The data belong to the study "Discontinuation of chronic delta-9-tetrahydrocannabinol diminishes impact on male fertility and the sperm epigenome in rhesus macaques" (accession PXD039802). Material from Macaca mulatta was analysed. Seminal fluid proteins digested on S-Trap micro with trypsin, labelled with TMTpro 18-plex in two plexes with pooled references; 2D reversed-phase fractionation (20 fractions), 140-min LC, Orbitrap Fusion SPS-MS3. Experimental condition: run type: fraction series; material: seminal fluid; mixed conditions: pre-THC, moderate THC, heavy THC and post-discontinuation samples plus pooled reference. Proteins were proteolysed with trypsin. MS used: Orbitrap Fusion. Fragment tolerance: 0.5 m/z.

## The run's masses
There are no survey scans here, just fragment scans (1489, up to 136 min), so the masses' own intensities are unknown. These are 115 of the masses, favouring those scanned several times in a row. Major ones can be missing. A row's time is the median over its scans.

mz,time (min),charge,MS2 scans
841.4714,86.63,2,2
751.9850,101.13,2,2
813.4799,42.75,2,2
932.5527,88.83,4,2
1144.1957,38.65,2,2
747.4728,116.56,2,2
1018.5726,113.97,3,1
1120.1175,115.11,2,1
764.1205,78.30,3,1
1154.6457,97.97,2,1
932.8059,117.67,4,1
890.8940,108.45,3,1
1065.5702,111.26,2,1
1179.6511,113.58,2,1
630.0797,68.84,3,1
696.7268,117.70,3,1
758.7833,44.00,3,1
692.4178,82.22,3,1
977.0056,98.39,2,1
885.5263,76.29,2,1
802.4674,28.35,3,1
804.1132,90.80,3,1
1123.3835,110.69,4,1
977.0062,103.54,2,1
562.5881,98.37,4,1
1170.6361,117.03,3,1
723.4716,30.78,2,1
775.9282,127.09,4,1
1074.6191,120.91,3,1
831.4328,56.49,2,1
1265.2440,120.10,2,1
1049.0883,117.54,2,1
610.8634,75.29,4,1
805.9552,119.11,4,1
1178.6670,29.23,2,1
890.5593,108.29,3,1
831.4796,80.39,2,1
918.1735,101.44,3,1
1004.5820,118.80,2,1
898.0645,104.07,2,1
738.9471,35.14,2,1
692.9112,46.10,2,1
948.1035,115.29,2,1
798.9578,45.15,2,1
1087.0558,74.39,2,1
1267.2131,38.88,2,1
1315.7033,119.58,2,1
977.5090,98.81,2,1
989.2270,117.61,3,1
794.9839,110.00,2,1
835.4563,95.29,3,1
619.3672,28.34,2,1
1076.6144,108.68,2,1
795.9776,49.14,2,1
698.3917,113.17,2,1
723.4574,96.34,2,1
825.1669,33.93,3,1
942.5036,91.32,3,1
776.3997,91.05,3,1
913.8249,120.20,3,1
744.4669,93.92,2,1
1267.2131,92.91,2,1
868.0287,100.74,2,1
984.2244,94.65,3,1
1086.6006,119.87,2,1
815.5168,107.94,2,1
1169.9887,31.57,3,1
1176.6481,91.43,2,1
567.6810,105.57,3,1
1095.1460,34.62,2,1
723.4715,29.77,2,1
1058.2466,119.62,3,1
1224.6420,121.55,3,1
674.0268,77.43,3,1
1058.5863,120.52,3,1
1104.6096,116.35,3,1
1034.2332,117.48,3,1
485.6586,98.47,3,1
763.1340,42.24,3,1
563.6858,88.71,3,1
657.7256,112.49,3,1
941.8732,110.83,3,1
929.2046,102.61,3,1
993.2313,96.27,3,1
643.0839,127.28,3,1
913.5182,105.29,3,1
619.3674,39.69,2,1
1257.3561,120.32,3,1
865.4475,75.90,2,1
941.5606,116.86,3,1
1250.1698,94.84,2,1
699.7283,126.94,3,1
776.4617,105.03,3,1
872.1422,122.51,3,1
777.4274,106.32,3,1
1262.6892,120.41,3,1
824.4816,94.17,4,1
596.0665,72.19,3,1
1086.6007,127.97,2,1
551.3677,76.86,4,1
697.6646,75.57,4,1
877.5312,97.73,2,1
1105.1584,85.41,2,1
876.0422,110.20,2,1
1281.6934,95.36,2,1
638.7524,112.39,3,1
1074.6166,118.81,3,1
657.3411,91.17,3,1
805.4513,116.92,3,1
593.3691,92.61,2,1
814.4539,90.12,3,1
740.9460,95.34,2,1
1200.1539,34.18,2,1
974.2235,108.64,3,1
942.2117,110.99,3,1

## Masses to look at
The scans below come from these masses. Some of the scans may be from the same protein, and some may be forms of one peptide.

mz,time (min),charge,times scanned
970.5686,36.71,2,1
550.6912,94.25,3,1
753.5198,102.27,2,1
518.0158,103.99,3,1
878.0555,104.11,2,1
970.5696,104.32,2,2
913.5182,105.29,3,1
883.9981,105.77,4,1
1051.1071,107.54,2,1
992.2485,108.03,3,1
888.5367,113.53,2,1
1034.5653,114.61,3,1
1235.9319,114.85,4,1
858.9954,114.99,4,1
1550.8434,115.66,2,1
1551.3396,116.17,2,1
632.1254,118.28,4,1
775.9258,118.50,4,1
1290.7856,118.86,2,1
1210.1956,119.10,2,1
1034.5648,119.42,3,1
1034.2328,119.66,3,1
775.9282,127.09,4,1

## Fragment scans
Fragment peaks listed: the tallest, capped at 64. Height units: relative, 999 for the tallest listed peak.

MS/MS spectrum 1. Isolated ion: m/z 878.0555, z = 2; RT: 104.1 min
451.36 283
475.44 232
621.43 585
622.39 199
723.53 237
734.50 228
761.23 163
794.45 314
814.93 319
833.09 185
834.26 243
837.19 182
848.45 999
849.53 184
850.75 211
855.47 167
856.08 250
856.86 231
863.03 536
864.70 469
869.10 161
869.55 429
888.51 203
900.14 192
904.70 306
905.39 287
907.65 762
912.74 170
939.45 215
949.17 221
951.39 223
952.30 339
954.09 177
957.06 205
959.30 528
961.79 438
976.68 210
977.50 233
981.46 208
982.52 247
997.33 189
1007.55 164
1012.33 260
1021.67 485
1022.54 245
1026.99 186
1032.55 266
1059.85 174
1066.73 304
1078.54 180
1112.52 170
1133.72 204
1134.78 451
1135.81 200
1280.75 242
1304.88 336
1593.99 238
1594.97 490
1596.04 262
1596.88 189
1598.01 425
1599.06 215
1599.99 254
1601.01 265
Peaks accounted for:
  451.36 y1
  475.44 b2
  621.43 y3
  723.53 b4
  734.50 y4
  794.45 b5
  848.45 y5
  849.53 y5 13C
  869.10 p-H2O++
  907.65 b6
  961.79 y6
  1021.67 b7
  1022.54 b7 13C
  1133.72 y8
  1134.78 b8
  1135.81 b8 13C
  1280.75 y9
  1304.88 b10
Likeliest peptide: (tmtpro)-GLFTAINLGLK(tmtpro)
Confidence: 99%

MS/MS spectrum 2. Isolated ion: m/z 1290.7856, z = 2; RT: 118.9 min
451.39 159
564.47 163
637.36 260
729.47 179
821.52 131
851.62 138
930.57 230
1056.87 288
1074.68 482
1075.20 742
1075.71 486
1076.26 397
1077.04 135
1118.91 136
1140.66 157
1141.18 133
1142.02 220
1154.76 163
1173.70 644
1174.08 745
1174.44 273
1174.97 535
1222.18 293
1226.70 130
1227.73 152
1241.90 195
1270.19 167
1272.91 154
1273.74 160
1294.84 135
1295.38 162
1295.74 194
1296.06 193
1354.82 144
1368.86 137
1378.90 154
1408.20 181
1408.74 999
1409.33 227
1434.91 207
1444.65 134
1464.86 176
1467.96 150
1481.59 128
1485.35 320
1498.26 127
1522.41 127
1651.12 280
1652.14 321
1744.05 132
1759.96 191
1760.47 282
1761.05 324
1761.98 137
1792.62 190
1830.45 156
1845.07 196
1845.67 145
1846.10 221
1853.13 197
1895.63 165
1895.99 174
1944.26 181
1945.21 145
Peaks accounted for:
  451.39 y1
  637.36 y2
  729.47 b4
  930.57 b6
  1226.70 y7
  1354.82 b10
  1467.96 b11
  1845.07 b14
  1944.26 b15
  1945.21 b15 13C
Likeliest peptide: (tmtpro)-ILVVSNPVDILTYIVWK(tmtpro)
Confidence: 90%

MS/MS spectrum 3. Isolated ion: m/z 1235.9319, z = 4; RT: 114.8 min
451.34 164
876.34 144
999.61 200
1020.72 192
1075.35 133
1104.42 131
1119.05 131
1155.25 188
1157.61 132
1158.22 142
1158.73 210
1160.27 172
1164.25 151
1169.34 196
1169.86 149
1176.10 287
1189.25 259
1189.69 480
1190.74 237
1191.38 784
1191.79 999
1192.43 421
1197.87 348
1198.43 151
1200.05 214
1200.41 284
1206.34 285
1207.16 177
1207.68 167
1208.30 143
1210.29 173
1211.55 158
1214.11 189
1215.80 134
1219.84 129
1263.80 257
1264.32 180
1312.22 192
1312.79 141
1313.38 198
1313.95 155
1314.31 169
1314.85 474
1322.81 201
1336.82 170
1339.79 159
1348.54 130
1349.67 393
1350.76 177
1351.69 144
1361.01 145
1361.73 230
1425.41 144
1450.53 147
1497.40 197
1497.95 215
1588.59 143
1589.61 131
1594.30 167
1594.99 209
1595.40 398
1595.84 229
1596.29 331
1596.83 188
Peaks accounted for:
  451.34 y1
  876.34 y19+++ or b15+++
  999.61 b3
  1155.25 b22+++
  1158.22 y16++
  1169.86 b5
  1189.69 y7
  1190.74 y7 13C
  1197.87 b23+++
  1207.68 y17++ or b13++
  1264.32 y18++
  1313.38 b15++
  1314.85 y28+++
  1339.79 b16-H2O++
  1349.67 y8
  1350.76 y8 13C
Likeliest peptide: (tmtpro)-FK(tmtpro)DLGEEHFK(tmtpro)GLVLVAFSQYLQQC(cam)PFEEHVK(tmtpro) with an M+1 precursor
Confidence: 85%
Close rivals: none of these, 15%

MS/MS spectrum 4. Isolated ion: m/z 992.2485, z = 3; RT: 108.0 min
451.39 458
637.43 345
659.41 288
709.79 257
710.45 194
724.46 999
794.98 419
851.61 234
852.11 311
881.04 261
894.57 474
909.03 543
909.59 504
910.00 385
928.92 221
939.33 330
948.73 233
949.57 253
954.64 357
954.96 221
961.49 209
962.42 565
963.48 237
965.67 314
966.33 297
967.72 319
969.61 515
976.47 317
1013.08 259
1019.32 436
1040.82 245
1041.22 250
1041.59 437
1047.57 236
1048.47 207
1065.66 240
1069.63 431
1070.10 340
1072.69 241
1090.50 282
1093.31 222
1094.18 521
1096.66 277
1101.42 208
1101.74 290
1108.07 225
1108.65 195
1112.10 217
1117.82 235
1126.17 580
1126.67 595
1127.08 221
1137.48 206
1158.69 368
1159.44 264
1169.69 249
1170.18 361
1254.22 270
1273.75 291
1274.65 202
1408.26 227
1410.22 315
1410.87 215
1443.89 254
Peaks accounted for: no ion series assigned
Likeliest peptide: no peptide assigned

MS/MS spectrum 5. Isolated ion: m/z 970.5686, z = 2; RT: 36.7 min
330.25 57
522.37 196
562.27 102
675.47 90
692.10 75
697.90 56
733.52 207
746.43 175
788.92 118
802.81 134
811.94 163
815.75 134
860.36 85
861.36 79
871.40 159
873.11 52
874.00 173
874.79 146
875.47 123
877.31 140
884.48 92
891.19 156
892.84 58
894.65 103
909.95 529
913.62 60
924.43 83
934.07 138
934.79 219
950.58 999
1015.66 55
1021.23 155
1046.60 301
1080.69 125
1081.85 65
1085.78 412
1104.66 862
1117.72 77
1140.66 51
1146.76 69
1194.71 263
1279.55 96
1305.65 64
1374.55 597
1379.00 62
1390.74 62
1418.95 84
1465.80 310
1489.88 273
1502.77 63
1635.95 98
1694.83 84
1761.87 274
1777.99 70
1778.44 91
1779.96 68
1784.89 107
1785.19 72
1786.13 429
Peaks accounted for:
  522.37 y2
  562.27 b3
  675.47 b4
  733.52 y10++
  746.43 b5
  894.65 y5
  1046.60 b7
  1080.69 y6
  1081.85 y6 13C
  1117.72 a8
  1194.71 y7
  1305.65 b9
  1390.74 a10
  1465.80 y10
  1489.88 b11
Likeliest peptide: (tmtpro)-GISLANWVC(cam)LAK(tmtpro)
Confidence: 99%

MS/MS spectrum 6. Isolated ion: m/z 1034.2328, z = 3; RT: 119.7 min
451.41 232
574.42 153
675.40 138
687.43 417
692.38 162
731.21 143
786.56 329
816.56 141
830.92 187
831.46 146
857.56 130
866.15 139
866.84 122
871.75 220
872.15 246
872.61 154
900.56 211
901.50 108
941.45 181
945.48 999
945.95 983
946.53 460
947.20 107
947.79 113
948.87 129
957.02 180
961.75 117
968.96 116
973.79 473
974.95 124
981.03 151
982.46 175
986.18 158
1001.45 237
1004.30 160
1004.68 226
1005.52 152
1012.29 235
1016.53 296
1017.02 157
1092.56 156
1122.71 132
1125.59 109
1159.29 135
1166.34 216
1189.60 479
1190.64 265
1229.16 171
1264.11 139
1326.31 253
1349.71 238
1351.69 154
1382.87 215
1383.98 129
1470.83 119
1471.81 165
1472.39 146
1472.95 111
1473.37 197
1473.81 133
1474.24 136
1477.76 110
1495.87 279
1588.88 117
Peaks accounted for:
  451.41 y1
  574.42 b3
  675.40 y8++
  687.43 y3 or b4
  692.38 b10++
  786.56 b5
  816.56 y4
  857.56 b6
  941.45 y12++
  945.48 y5
  957.02 b14++
  1004.68 b7
  1092.56 y6
  1122.71 y15++
  1189.60 y7
  1190.64 y7 13C
  1264.11 y18++
  1349.71 y8
  1382.87 b10
  1383.98 b10 13C
  1477.76 y9
  1495.87 b11
Likeliest peptide: (tmtpro)-GLVLVAFSQYLQQC(cam)PFEEHVK(tmtpro)
Confidence: 99%

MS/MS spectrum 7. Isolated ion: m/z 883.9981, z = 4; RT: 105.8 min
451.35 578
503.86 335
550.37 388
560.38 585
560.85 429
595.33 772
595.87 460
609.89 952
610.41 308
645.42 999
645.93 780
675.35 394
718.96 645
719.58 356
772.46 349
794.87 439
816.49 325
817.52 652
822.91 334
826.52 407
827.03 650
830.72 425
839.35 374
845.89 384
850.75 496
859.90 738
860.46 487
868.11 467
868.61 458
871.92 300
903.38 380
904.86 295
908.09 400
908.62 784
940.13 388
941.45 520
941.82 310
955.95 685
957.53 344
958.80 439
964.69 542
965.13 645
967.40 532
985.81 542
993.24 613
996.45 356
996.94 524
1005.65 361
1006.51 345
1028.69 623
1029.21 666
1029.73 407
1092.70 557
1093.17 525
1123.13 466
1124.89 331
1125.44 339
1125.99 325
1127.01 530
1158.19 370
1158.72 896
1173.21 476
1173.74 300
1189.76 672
Relative to scan 6, this peptide measures about 432.29 Da heavier. Recurring here: that scan's y1, y4, y6, y7 and y12++. Moved by the same mass, divided by the ion's charge: that scan's b10++ to 908.09 (b11++ here).
Peaks accounted for:
  451.35 y1
  550.37 y2
  816.49 y4
  908.09 b11++
  941.82 y12++
  964.69 b12++
  1005.65 y13++
  1028.69 b13++ or b21+++
  1092.70 y6
  1158.19 y16++
  1189.76 y7
Likeliest peptide: (tmtpro)-K(tmtpro)GLVLVAFSQYLQQC(cam)PFEEHVK(tmtpro)
Confidence: 99%

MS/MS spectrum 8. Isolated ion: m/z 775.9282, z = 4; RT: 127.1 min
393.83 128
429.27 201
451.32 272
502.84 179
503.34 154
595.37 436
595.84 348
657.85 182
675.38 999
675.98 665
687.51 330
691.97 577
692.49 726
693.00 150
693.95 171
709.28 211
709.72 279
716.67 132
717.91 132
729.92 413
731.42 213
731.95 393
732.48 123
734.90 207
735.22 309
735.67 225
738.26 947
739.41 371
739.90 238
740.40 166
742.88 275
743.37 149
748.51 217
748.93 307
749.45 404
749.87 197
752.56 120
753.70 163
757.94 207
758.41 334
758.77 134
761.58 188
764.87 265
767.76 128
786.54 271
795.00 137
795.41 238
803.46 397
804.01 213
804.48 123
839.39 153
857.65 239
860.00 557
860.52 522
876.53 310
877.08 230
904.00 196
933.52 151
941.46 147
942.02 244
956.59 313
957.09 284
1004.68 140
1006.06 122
The same neutral mass as scan 6, in a different charge state, but 7 min later. Recurring here: scan 6's b5, b6, b7, b10++, b14++, y1, y8++ and y12++.
Peaks accounted for:
  451.32 y1
  595.37 y7++
  675.38 y8++
  687.51 y3 or b4
  691.97 b10++
  748.51 b11++
  786.54 b5
  803.46 y10++
  857.65 b6
  860.00 y11++
  876.53 b13++ or y19+++
  941.46 y12++
  956.59 b14++
  1004.68 b7
Likeliest peptide: (tmtpro)-GLVLVAFSQYLQQC(cam)PFEEHVK(tmtpro)
Confidence: 99%

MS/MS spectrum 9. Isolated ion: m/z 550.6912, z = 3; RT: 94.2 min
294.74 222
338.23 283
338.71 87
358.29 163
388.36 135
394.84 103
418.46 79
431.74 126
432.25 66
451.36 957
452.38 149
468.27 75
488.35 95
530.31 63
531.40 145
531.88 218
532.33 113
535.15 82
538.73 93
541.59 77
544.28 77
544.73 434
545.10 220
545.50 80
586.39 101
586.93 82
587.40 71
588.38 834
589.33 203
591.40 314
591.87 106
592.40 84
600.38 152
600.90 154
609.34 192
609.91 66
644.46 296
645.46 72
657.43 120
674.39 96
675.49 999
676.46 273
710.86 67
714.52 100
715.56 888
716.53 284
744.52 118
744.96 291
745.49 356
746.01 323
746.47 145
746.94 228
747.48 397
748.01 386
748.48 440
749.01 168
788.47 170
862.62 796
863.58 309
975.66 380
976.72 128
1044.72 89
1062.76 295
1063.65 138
Peaks accounted for:
  294.74 y2++
  338.23 y3++
  358.29 b4++
  394.84 y4++
  418.46 b1
  431.74 b5++
  451.36 y1
  452.38 y1 13C
  468.27 y5++
  488.35 b6++
  531.40 b2
  531.88 b7++
  544.73 p-H2O+++
  588.38 y2
  589.33 y2 13C
  591.40 b8-H2O++
  600.38 b8++
  644.46 b3
  645.46 b3 13C
  657.43 y3-H2O
  675.49 y3
  676.46 y3 13C
  715.56 b4
  716.53 b4 13C
  788.47 y4
  862.62 b5
  863.58 b5 13C
  975.66 b6
  976.72 b6 13C
  1044.72 b7-H2O
  1062.76 b7
  1063.65 b7 13C
Likeliest peptide: (tmtpro)-ILIAFISHK(tmtpro)
Confidence: 99%

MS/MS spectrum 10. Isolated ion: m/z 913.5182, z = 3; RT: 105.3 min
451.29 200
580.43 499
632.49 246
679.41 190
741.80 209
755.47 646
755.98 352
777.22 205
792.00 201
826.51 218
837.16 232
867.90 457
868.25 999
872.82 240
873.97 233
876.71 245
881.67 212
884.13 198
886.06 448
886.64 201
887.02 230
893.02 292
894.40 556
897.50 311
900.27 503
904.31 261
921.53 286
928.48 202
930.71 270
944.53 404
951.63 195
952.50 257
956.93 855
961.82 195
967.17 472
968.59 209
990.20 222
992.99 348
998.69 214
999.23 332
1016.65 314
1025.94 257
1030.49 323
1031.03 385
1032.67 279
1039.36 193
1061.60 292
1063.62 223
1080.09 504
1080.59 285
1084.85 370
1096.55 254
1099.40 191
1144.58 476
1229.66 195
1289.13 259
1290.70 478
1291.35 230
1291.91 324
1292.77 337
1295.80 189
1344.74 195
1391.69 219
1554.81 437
Peaks accounted for:
  451.29 y1
  580.43 y2
  632.49 b6++
  679.41 y3
  755.47 b8++
  826.51 y4
  886.06 b10++
  897.50 y5
  921.53 b11++
  951.63 y6-NH3
  956.93 b12++
  968.59 y6
  1031.03 b13++
  1032.67 y13++
  1080.09 b14++
  1144.58 b15++
  1229.66 y8
  1344.74 y9
Likeliest peptide: (tmtpro)-EQLK(tmtpro)GVMDNFAAFVEK(tmtpro)
Confidence: 99%

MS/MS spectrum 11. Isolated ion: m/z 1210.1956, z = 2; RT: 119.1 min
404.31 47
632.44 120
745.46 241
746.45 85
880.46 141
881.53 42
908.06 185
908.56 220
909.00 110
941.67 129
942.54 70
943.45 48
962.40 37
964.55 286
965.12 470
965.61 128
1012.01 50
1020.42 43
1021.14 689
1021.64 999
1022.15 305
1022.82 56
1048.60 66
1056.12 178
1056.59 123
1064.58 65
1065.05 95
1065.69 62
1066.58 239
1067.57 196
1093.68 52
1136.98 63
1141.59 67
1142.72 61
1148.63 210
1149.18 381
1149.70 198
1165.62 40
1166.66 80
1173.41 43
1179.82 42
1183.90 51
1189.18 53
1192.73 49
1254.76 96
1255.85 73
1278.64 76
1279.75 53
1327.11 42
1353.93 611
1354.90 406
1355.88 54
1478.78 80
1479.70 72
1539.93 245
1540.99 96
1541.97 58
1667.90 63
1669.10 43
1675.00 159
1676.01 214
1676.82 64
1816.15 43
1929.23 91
Peaks accounted for:
  404.31 b1
  632.44 b3
  745.46 b4
  746.45 b4 13C
  880.46 y7
  881.53 y7 13C
  941.67 b6
  942.54 b6 13C
  1048.60 y9-H2O
  1066.58 y9
  1067.57 y9 13C
  1148.63 y10-NH3
  1165.62 y10
  1254.76 b9
  1255.85 b9 13C
  1278.64 y11
  1279.75 y11 13C
  1353.93 b10
  1354.90 b10 13C
  1478.78 y13
  1479.70 y13 13C
  1539.93 b12
  1540.99 b12 13C
  1667.90 b13
  1669.10 b13 13C
  1675.00 y15
Likeliest peptide: (tmtpro)-VLDIPVSLLVGEQFLISWS
Confidence: 99%

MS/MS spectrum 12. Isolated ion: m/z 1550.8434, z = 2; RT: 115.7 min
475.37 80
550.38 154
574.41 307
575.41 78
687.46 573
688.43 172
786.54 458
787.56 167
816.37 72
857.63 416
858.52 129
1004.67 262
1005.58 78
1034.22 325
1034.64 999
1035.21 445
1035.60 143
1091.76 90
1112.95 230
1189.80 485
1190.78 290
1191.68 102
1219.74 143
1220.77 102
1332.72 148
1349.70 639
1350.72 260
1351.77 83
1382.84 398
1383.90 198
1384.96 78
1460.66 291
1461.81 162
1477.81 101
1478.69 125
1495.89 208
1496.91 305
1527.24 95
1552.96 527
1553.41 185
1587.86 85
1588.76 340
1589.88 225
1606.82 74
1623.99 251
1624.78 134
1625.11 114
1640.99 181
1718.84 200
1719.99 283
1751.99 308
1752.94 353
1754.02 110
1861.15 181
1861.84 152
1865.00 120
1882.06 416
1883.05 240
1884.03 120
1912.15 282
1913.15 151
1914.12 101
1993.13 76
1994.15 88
The same neutral mass as scan 6, in a different charge state, but 4 min earlier. Recurring here: that scan's b6, b7, b10, b11, y4, y7, y8 and y9.
Peaks accounted for:
  475.37 b2
  550.38 y2
  574.41 b3
  575.41 b3 13C
  687.46 y3 or b4
  786.54 b5
  787.56 b5 13C
  816.37 y4
  857.63 b6
  858.52 b6 13C
  1004.67 b7
  1091.76 b8
  1189.80 y7
  1190.78 y7 13C
  1219.74 b9
  1220.77 b9 13C
  1332.72 y8-NH3
  1349.70 y8
  1350.72 y8 13C
  1382.84 b10
  1383.90 b10 13C
  1460.66 y9-NH3
  1461.81 y9-NH3 13C
  1477.81 y9
  1495.89 b11
  1587.86 y10-H2O
  1588.76 y10-NH3
  1589.88 y10-NH3 13C
  1606.82 b12-NH3
  1623.99 b12
  1718.84 y11
  1751.99 b13
  1752.94 b13 13C
  1865.00 y12-NH3
  1882.06 y12
  1883.05 y12 13C
  1912.15 b14
  1913.15 b14 13C
  1993.13 y13-NH3
  1994.15 y13-NH3 13C
Likeliest peptide: (tmtpro)-GLVLVAFSQYLQQC(cam)PFEEHVK(tmtpro)
Confidence: 99%

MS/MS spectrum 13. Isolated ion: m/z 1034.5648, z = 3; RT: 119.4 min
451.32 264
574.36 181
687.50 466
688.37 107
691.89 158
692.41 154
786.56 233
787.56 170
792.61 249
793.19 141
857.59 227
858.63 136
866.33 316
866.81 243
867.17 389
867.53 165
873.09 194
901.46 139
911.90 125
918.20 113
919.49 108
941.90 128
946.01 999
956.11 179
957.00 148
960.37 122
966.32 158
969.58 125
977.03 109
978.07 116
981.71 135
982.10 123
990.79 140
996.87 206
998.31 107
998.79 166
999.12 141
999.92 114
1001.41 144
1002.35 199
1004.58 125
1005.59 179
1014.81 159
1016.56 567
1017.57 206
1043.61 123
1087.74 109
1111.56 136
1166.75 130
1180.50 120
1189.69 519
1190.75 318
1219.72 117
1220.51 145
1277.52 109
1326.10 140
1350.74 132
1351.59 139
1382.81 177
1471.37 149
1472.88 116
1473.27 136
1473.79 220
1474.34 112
Peaks accounted for:
  451.32 y1
  574.36 b3
  687.50 y3 or b4
  691.89 b10++
  786.56 b5
  857.59 b6
  858.63 b6 13C
  1004.58 b7
  1189.69 y7
  1190.75 y7 13C
  1219.72 b9
  1382.81 b10
Likeliest peptide: (tmtpro)-GLVLVAFSQYLQQC(cam)PFEEHVK(tmtpro) with an M+1 precursor
Confidence: 65%
Close rivals: (tmtpro)-GLVLVAFSQYLQ(deam)QC(cam)PFEEHVK(tmtpro), 10%; (tmtpro)-GLVLVAFSQYLQQ(deam)C(cam)PFEEHVK(tmtpro), 10%; none of these, 15%

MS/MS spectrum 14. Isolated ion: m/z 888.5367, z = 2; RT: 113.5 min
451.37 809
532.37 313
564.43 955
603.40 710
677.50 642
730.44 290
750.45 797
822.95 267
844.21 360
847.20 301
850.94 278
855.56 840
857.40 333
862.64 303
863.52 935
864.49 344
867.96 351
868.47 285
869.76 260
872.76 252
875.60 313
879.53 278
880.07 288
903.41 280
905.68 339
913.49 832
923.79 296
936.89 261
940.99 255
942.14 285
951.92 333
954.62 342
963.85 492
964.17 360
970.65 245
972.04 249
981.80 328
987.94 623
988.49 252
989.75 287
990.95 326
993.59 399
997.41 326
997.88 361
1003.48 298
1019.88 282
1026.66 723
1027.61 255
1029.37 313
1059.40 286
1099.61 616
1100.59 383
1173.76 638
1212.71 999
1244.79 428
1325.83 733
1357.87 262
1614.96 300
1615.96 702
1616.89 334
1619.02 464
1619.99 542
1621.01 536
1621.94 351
Peaks accounted for:
  451.37 y1
  532.37 b2
  564.43 y2
  603.40 b3
  677.50 y3
  750.45 b4
  863.52 y4
  864.49 y4 13C
  879.53 p-H2O++
  913.49 b5
  1026.66 y5
  1027.61 y5 13C
  1099.61 b6
  1100.59 b6 13C
  1173.76 y6
  1212.71 b7
  1244.79 y7
  1325.83 b8
  1357.87 y8
Likeliest peptide: (tmtpro)-NLAFYWILK(tmtpro)
Confidence: 99%

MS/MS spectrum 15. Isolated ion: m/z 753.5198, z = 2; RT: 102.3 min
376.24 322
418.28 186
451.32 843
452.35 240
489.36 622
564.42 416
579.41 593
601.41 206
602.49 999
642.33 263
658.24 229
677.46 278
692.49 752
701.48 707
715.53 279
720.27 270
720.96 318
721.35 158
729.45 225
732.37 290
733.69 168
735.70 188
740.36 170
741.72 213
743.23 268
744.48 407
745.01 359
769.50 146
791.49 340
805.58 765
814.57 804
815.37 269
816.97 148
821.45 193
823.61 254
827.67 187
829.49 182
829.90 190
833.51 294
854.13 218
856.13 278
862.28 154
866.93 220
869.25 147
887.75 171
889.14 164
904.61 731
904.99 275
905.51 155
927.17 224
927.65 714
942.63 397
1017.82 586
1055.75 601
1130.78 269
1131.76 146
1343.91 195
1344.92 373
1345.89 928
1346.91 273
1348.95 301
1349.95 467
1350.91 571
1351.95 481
Peaks accounted for:
  376.24 b1
  451.32 y1
  452.35 y1 13C
  489.36 b2
  579.41 y2
  602.49 b3
  692.49 y3
  701.48 b4
  744.48 p-H2O++
  805.58 y4
  814.57 b5
  815.37 b5 13C
  904.61 y5
  927.65 b6
  1017.82 y6
  1055.75 b7
  1130.78 y7
  1131.76 y7 13C
Likeliest peptide: (tmtpro)-ALLVLLQK(tmtpro)
Confidence: 99%

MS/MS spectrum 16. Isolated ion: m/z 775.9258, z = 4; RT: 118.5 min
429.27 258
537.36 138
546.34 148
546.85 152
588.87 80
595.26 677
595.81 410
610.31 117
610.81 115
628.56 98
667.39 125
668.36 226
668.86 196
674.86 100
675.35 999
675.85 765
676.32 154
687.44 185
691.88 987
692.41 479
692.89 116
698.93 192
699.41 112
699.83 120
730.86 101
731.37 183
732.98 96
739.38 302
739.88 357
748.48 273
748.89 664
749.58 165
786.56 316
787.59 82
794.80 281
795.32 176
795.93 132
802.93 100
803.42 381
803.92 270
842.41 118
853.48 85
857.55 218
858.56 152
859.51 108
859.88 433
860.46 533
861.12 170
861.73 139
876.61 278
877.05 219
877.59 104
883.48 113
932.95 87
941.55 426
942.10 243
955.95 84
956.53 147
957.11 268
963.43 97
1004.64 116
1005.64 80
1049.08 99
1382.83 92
The same neutral mass as scan 12, in a different charge state, but 3 min later. The peaks in common include that scan's b5, b6, b7 and b10.
Peaks accounted for:
  546.34 a3 or b8++
  595.26 y7++
  675.35 y8++
  687.44 y3 or b4
  691.88 b10++
  739.38 y9++ or b11-H2O++
  748.48 b11++
  786.56 b5
  787.59 b5 13C
  803.42 y10++
  857.55 b6
  858.56 b6 13C
  859.88 y11++
  876.61 b13++
  941.55 y12++
  956.53 b14++
  1004.64 b7
  1049.08 y14++
  1382.83 b10
Likeliest peptide: (tmtpro)-GLVLVAFSQYLQQC(cam)PFEEHVK(tmtpro)
Confidence: 99%

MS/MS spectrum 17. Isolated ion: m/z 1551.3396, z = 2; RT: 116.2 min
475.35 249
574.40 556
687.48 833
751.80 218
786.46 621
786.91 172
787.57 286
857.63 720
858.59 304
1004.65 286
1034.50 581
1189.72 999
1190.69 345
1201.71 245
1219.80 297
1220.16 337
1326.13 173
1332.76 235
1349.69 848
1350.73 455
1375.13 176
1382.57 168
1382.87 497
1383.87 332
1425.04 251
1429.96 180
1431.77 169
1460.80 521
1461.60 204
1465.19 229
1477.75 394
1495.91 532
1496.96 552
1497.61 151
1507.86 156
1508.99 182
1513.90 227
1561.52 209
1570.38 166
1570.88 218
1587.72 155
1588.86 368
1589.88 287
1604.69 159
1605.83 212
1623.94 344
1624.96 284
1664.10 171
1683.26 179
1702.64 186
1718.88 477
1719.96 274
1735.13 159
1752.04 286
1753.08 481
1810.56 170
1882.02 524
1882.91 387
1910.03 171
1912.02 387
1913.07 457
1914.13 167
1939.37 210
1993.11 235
Peaks accounted for:
  475.35 b2
  574.40 b3
  687.48 y3 or b4
  786.46 b5
  857.63 b6
  858.59 b6 13C
  1004.65 b7
  1189.72 y7
  1190.69 y7 13C
  1201.71 b9-H2O
  1219.80 b9
  1332.76 y8-NH3
  1349.69 y8
  1350.73 y8 13C
  1382.87 b10
  1383.87 b10 13C
  1477.75 y9
  1495.91 b11
  1496.96 b11 13C
  1587.72 y10-H2O
  1605.83 y10
  1623.94 b12
  1624.96 b12 13C
  1718.88 y11
  1719.96 y11 13C
  1752.04 b13
  1882.02 y12
  1882.91 y12 13C
  1912.02 b14
  1913.07 b14 13C
Likeliest peptide: (tmtpro)-GLVLVAFSQYLQQC(cam)PFEEHVK(tmtpro) with an M+1 precursor
Confidence: 80%
Close rivals: none of these, 20%

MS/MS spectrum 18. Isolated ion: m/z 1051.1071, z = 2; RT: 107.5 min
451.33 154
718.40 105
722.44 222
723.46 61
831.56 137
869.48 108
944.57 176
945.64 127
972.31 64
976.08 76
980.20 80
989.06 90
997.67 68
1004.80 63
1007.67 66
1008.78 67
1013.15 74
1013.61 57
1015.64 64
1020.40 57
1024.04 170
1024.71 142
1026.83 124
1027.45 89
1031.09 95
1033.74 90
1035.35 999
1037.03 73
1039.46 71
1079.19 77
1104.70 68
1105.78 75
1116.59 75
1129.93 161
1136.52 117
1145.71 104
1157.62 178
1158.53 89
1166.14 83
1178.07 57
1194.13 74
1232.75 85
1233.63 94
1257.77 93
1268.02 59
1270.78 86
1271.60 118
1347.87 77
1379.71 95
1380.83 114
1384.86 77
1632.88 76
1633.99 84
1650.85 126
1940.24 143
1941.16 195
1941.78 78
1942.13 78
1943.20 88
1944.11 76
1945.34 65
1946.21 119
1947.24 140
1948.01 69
Peaks accounted for:
  451.33 y1
  718.40 b4
  722.44 y4
  723.46 y4 13C
  831.56 b5
  869.48 y5
  944.57 b6
  945.64 b6 13C
  997.67 y6
  1104.70 b7
  1157.62 y7
  1158.53 y7 13C
  1232.75 b8
  1270.78 y8
  1379.71 b9
  1632.88 b12-H2O
  1650.85 b12
Likeliest peptide: (tmtpro)-GVQELLC(cam)QFGTLK(tmtpro)
Confidence: 99%

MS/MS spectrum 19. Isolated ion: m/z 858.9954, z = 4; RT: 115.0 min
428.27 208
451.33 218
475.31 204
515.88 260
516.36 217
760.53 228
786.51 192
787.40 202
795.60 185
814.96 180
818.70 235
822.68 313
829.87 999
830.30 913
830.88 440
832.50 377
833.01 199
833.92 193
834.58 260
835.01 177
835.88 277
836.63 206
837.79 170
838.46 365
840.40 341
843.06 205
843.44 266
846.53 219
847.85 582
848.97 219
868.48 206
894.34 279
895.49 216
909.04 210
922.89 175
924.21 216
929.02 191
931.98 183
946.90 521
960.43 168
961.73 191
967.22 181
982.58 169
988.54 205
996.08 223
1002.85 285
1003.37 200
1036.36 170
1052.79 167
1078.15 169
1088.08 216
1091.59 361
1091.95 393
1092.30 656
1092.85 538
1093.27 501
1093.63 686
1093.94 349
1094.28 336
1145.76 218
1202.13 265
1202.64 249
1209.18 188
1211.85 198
Peaks accounted for:
  428.27 y4
  475.31 b3++
  515.88 y7++
  822.68 a2
  832.50 b2-H2O
  988.54 b11++
  996.08 y15++
  1052.79 b12++
  1088.08 b13++
  1145.76 y8
  1202.13 b15++
Likeliest peptide: (tmtpro)-K(tmtpro)LVQTTYEC(cam)LMQAIDAVK(tmtpro)PGVR
Confidence: 99%

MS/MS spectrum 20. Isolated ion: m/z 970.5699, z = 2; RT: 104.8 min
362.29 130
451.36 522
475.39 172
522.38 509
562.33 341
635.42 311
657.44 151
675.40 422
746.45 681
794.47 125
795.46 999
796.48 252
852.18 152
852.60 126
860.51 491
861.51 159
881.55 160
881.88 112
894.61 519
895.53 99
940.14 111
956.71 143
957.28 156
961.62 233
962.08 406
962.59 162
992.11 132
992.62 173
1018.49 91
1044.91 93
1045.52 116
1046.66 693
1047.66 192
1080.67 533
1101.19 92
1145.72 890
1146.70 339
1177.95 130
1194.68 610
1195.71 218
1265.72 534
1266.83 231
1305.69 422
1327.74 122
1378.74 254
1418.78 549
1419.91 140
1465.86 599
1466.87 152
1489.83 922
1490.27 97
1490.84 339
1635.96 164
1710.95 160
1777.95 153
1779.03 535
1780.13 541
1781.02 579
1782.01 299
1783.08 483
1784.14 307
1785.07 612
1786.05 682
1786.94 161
Same precursor as scan 5, but 68 min later. The peaks in common include that scan's b7, b9, b11, y2, y5, y6, y7 and y10.
Peaks accounted for:
  362.29 b1
  451.36 y1
  475.39 b2
  522.38 y2
  562.33 b3
  635.42 y3
  657.44 b4-H2O
  675.40 b4
  746.45 b5
  795.46 y4
  796.48 y4 13C
  860.51 b6
  861.51 b6 13C
  894.61 y5
  895.53 y5 13C
  961.62 p-H2O++
  1046.66 b7
  1047.66 b7 13C
  1080.67 y6
  1145.72 b8
  1146.70 b8 13C
  1194.68 y7
  1195.71 y7 13C
  1265.72 y8
  1266.83 y8 13C
  1305.69 b9
  1378.74 y9
  1418.78 b10
  1419.91 b10 13C
  1465.86 y10
  1466.87 y10 13C
  1489.83 b11
Likeliest peptide: (tmtpro)-GISLANWVC(cam)LAK(tmtpro)
Confidence: 99%

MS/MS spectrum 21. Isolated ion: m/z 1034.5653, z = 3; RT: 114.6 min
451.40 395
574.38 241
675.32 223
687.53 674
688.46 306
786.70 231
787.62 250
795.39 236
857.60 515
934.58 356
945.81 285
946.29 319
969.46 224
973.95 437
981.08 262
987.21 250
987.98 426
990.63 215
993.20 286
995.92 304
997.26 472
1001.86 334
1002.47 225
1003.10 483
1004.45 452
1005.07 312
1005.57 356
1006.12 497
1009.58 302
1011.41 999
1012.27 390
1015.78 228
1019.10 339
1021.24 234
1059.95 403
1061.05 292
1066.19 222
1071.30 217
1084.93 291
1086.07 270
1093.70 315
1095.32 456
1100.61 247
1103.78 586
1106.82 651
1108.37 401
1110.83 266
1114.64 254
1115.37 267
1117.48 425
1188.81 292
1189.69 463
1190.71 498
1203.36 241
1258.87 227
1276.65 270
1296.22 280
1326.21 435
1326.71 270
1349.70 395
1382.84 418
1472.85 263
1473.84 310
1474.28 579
Peaks accounted for:
  451.40 y1
  574.38 b3
  675.32 y8++
  687.53 y3 or b4
  786.70 b5
  857.60 b6
  1005.07 b15++
  1189.69 y7
  1349.70 y8
  1382.84 b10
Likeliest peptide: (tmtpro)-GLVLVAFSQYLQQC(cam)PFEEHVK(tmtpro) with an M+1 precursor
Confidence: 55%
Close rivals: (tmtpro)-GLVLVAFSQYLQQ(deam)C(cam)PFEEHVK(tmtpro), 15%; (tmtpro)-GLVLVAFSQYLQ(deam)QC(cam)PFEEHVK(tmtpro), 10%; none of these, 20%

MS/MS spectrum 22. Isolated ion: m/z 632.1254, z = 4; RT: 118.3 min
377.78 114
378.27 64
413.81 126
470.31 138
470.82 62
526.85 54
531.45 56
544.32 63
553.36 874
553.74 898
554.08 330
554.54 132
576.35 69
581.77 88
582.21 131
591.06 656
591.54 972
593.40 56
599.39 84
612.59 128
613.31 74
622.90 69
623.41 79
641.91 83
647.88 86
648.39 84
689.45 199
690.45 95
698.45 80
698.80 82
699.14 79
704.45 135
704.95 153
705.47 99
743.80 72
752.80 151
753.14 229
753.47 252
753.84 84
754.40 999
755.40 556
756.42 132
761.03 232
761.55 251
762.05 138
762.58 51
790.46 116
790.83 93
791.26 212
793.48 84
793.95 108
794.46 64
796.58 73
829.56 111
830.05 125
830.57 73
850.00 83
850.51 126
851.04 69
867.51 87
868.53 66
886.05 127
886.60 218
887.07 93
Peaks accounted for: no ion series assigned
Likeliest peptide: unassigned

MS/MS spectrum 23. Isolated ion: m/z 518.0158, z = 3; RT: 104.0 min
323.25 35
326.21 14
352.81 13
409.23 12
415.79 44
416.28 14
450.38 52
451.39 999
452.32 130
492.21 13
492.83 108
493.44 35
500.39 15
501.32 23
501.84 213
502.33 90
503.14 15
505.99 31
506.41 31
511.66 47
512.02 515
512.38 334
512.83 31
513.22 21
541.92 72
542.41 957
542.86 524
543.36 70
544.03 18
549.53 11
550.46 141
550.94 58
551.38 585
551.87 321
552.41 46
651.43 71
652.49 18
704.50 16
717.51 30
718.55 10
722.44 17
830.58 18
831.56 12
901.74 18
Peaks accounted for:
  415.79 b5++
  451.39 y1
  452.32 y1 13C
  492.83 b7-H2O++
  501.84 b7++
  511.66 y7++
  512.38 p-H2O+++
  542.41 b8-H2O++
  550.46 y2
  551.38 b8++
  651.43 y3
  652.49 y3 13C
  717.51 b4
  718.55 b4 13C
Likeliest peptide: (tmtpro)-LLSVLATVK(tmtpro)
Confidence: 99%

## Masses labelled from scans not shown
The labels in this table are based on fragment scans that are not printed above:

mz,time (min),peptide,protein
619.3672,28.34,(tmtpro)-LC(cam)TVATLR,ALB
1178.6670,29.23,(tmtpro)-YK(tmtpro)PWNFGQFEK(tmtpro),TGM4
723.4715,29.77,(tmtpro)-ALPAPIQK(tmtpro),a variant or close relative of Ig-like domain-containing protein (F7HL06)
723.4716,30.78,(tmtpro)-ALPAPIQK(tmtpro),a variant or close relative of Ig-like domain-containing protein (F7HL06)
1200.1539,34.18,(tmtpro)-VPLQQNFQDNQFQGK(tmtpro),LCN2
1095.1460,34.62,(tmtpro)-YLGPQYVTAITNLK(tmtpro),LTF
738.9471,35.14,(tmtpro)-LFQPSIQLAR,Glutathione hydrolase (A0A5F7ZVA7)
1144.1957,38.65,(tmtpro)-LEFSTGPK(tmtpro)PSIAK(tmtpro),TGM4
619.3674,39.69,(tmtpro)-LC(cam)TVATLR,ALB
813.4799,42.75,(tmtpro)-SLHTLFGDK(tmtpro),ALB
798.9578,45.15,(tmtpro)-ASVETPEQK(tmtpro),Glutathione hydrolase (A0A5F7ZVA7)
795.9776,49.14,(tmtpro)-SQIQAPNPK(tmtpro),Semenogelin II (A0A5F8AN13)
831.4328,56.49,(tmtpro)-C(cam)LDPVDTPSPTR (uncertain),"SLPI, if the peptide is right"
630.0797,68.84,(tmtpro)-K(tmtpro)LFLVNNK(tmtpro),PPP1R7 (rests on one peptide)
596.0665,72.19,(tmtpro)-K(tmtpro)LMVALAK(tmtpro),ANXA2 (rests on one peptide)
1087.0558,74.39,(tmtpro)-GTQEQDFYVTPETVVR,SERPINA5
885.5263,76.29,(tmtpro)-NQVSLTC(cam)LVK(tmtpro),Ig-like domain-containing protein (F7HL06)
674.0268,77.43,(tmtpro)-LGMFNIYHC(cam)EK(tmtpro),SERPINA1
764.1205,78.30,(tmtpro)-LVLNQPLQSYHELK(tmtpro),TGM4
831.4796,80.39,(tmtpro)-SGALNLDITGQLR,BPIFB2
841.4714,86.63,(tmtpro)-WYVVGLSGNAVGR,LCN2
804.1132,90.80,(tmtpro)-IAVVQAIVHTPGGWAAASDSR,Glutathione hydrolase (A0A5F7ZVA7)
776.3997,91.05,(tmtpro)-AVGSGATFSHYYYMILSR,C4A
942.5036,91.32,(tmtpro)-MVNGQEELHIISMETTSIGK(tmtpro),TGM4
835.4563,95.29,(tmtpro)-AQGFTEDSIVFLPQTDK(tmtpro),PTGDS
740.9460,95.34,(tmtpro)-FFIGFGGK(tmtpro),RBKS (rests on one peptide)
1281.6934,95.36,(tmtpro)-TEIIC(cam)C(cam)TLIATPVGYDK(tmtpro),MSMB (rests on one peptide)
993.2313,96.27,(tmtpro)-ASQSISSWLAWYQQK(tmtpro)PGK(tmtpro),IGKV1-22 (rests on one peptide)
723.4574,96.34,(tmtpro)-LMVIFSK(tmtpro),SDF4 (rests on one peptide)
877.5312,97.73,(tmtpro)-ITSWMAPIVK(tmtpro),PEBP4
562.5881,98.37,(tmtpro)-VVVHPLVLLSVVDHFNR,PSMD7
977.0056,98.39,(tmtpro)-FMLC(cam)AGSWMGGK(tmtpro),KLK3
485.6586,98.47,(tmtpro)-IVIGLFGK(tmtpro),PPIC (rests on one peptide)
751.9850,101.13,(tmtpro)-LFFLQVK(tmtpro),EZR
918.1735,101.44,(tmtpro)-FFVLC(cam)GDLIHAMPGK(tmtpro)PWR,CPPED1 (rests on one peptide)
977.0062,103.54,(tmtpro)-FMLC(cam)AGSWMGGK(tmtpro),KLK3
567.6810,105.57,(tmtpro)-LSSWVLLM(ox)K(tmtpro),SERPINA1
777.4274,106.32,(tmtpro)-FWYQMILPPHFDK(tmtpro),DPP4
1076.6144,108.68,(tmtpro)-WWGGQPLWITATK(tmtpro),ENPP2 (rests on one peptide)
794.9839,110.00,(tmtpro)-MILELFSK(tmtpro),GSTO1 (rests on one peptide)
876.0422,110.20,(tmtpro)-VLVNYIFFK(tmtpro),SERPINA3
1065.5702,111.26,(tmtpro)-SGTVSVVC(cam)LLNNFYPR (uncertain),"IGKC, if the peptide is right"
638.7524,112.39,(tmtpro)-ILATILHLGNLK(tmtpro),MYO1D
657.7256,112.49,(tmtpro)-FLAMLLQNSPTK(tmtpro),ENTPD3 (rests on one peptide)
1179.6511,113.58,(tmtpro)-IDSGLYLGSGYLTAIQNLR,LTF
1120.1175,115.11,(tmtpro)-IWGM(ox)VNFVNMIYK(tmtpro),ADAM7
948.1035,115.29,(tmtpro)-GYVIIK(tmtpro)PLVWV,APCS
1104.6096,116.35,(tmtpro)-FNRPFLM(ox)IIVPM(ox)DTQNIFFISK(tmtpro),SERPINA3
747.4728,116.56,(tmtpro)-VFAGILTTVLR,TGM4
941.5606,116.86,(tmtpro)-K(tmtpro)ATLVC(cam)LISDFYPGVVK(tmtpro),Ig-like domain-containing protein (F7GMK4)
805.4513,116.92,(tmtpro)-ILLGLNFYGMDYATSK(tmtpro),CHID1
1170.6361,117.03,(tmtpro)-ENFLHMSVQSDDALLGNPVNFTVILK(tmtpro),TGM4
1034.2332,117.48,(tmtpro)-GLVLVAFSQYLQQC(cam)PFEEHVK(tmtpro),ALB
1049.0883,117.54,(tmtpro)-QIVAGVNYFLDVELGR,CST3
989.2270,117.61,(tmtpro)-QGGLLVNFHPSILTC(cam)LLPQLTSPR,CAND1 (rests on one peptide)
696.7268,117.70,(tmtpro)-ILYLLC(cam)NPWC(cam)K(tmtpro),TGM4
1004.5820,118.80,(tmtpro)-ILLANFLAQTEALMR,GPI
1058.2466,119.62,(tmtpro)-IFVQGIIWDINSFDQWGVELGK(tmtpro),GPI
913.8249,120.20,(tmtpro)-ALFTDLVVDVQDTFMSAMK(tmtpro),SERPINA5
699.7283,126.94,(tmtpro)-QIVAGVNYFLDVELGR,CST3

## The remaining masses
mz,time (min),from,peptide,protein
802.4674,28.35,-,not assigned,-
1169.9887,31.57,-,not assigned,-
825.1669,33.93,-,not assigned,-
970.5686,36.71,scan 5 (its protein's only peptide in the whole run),(tmtpro)-GISLANWVC(cam)LAK(tmtpro),LYZ (rests on one peptide)
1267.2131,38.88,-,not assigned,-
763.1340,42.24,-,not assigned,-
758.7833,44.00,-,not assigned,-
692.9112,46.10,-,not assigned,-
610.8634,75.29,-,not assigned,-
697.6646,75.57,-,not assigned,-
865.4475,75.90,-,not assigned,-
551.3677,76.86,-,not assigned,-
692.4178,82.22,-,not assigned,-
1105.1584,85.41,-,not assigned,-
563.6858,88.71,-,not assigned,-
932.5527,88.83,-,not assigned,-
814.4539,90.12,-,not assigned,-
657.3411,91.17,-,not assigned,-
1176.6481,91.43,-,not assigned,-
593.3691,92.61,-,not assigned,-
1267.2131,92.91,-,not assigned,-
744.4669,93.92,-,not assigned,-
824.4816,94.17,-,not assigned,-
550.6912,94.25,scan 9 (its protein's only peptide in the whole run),(tmtpro)-ILIAFISHK(tmtpro),TRPM7 (rests on one peptide)
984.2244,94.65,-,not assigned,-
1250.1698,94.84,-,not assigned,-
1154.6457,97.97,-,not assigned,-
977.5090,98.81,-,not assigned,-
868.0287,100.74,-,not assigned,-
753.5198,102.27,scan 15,(tmtpro)-ALLVLLQK(tmtpro),BPIFB2
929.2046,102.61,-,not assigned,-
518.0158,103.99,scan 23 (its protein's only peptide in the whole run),(tmtpro)-LLSVLATVK(tmtpro),FAM20B (rests on one peptide)
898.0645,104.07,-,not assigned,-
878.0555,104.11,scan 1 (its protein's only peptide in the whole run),(tmtpro)-GLFTAINLGLK(tmtpro),SMPD1 (rests on one peptide)
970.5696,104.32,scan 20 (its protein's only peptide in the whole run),(tmtpro)-GISLANWVC(cam)LAK(tmtpro),LYZ (rests on one peptide)
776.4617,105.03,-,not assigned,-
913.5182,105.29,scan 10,(tmtpro)-EQLK(tmtpro)GVMDNFAAFVEK(tmtpro),ALB
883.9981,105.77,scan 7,(tmtpro)-K(tmtpro)GLVLVAFSQYLQQC(cam)PFEEHVK(tmtpro),ALB
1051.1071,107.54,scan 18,(tmtpro)-GVQELLC(cam)QFGTLK(tmtpro),CD177
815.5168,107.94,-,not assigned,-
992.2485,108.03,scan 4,not assigned,-
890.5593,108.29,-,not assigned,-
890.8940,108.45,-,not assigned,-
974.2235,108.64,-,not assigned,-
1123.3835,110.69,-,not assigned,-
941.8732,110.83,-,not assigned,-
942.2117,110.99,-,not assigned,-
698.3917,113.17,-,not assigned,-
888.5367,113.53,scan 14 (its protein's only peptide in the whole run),(tmtpro)-NLAFYWILK(tmtpro),SCPEP1 (rests on one peptide)
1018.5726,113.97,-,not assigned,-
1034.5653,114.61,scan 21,(tmtpro)-GLVLVAFSQYLQQC(cam)PFEEHVK(tmtpro) with an M+1 precursor (modification uncertain),ALB
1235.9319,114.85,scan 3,(tmtpro)-FK(tmtpro)DLGEEHFK(tmtpro)GLVLVAFSQYLQQC(cam)PFEEHVK(tmtpro) with an M+1 precursor,ALB
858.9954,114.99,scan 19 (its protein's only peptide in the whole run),(tmtpro)-K(tmtpro)LVQTTYEC(cam)LMQAIDAVK(tmtpro)PGVR,METAP1 (rests on one peptide)
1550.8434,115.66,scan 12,(tmtpro)-GLVLVAFSQYLQQC(cam)PFEEHVK(tmtpro),ALB
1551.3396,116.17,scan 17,(tmtpro)-GLVLVAFSQYLQQC(cam)PFEEHVK(tmtpro) with an M+1 precursor (uncertain),"ALB, if the peptide is right"
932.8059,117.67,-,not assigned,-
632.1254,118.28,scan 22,not assigned,-
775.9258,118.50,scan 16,(tmtpro)-GLVLVAFSQYLQQC(cam)PFEEHVK(tmtpro),ALB
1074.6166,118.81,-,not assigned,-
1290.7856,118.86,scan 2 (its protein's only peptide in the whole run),(tmtpro)-ILVVSNPVDILTYIVWK(tmtpro),LDHC (rests on one peptide)
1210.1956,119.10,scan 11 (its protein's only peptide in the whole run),(tmtpro)-VLDIPVSLLVGEQFLISWS,GAA (rests on one peptide)
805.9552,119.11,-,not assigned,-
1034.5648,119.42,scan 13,(tmtpro)-GLVLVAFSQYLQQC(cam)PFEEHVK(tmtpro) with an M+1 precursor (modification uncertain),ALB
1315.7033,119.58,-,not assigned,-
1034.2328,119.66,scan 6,(tmtpro)-GLVLVAFSQYLQQC(cam)PFEEHVK(tmtpro),ALB
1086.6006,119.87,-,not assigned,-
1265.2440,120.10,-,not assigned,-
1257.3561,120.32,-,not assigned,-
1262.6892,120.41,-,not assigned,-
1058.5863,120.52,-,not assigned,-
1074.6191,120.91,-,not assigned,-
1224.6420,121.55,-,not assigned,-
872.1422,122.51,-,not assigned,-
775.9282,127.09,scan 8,(tmtpro)-GLVLVAFSQYLQQC(cam)PFEEHVK(tmtpro),ALB
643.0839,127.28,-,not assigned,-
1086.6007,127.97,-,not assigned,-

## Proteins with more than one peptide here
- Scans 3, 6, 7, 8, 10, 12, 13, 16 and 21: 4 peptides of Albumin (ALB, Q28522). These scans cover residues 27-57 and 558-573 of its 600 residues. Scan 17 may belong here too.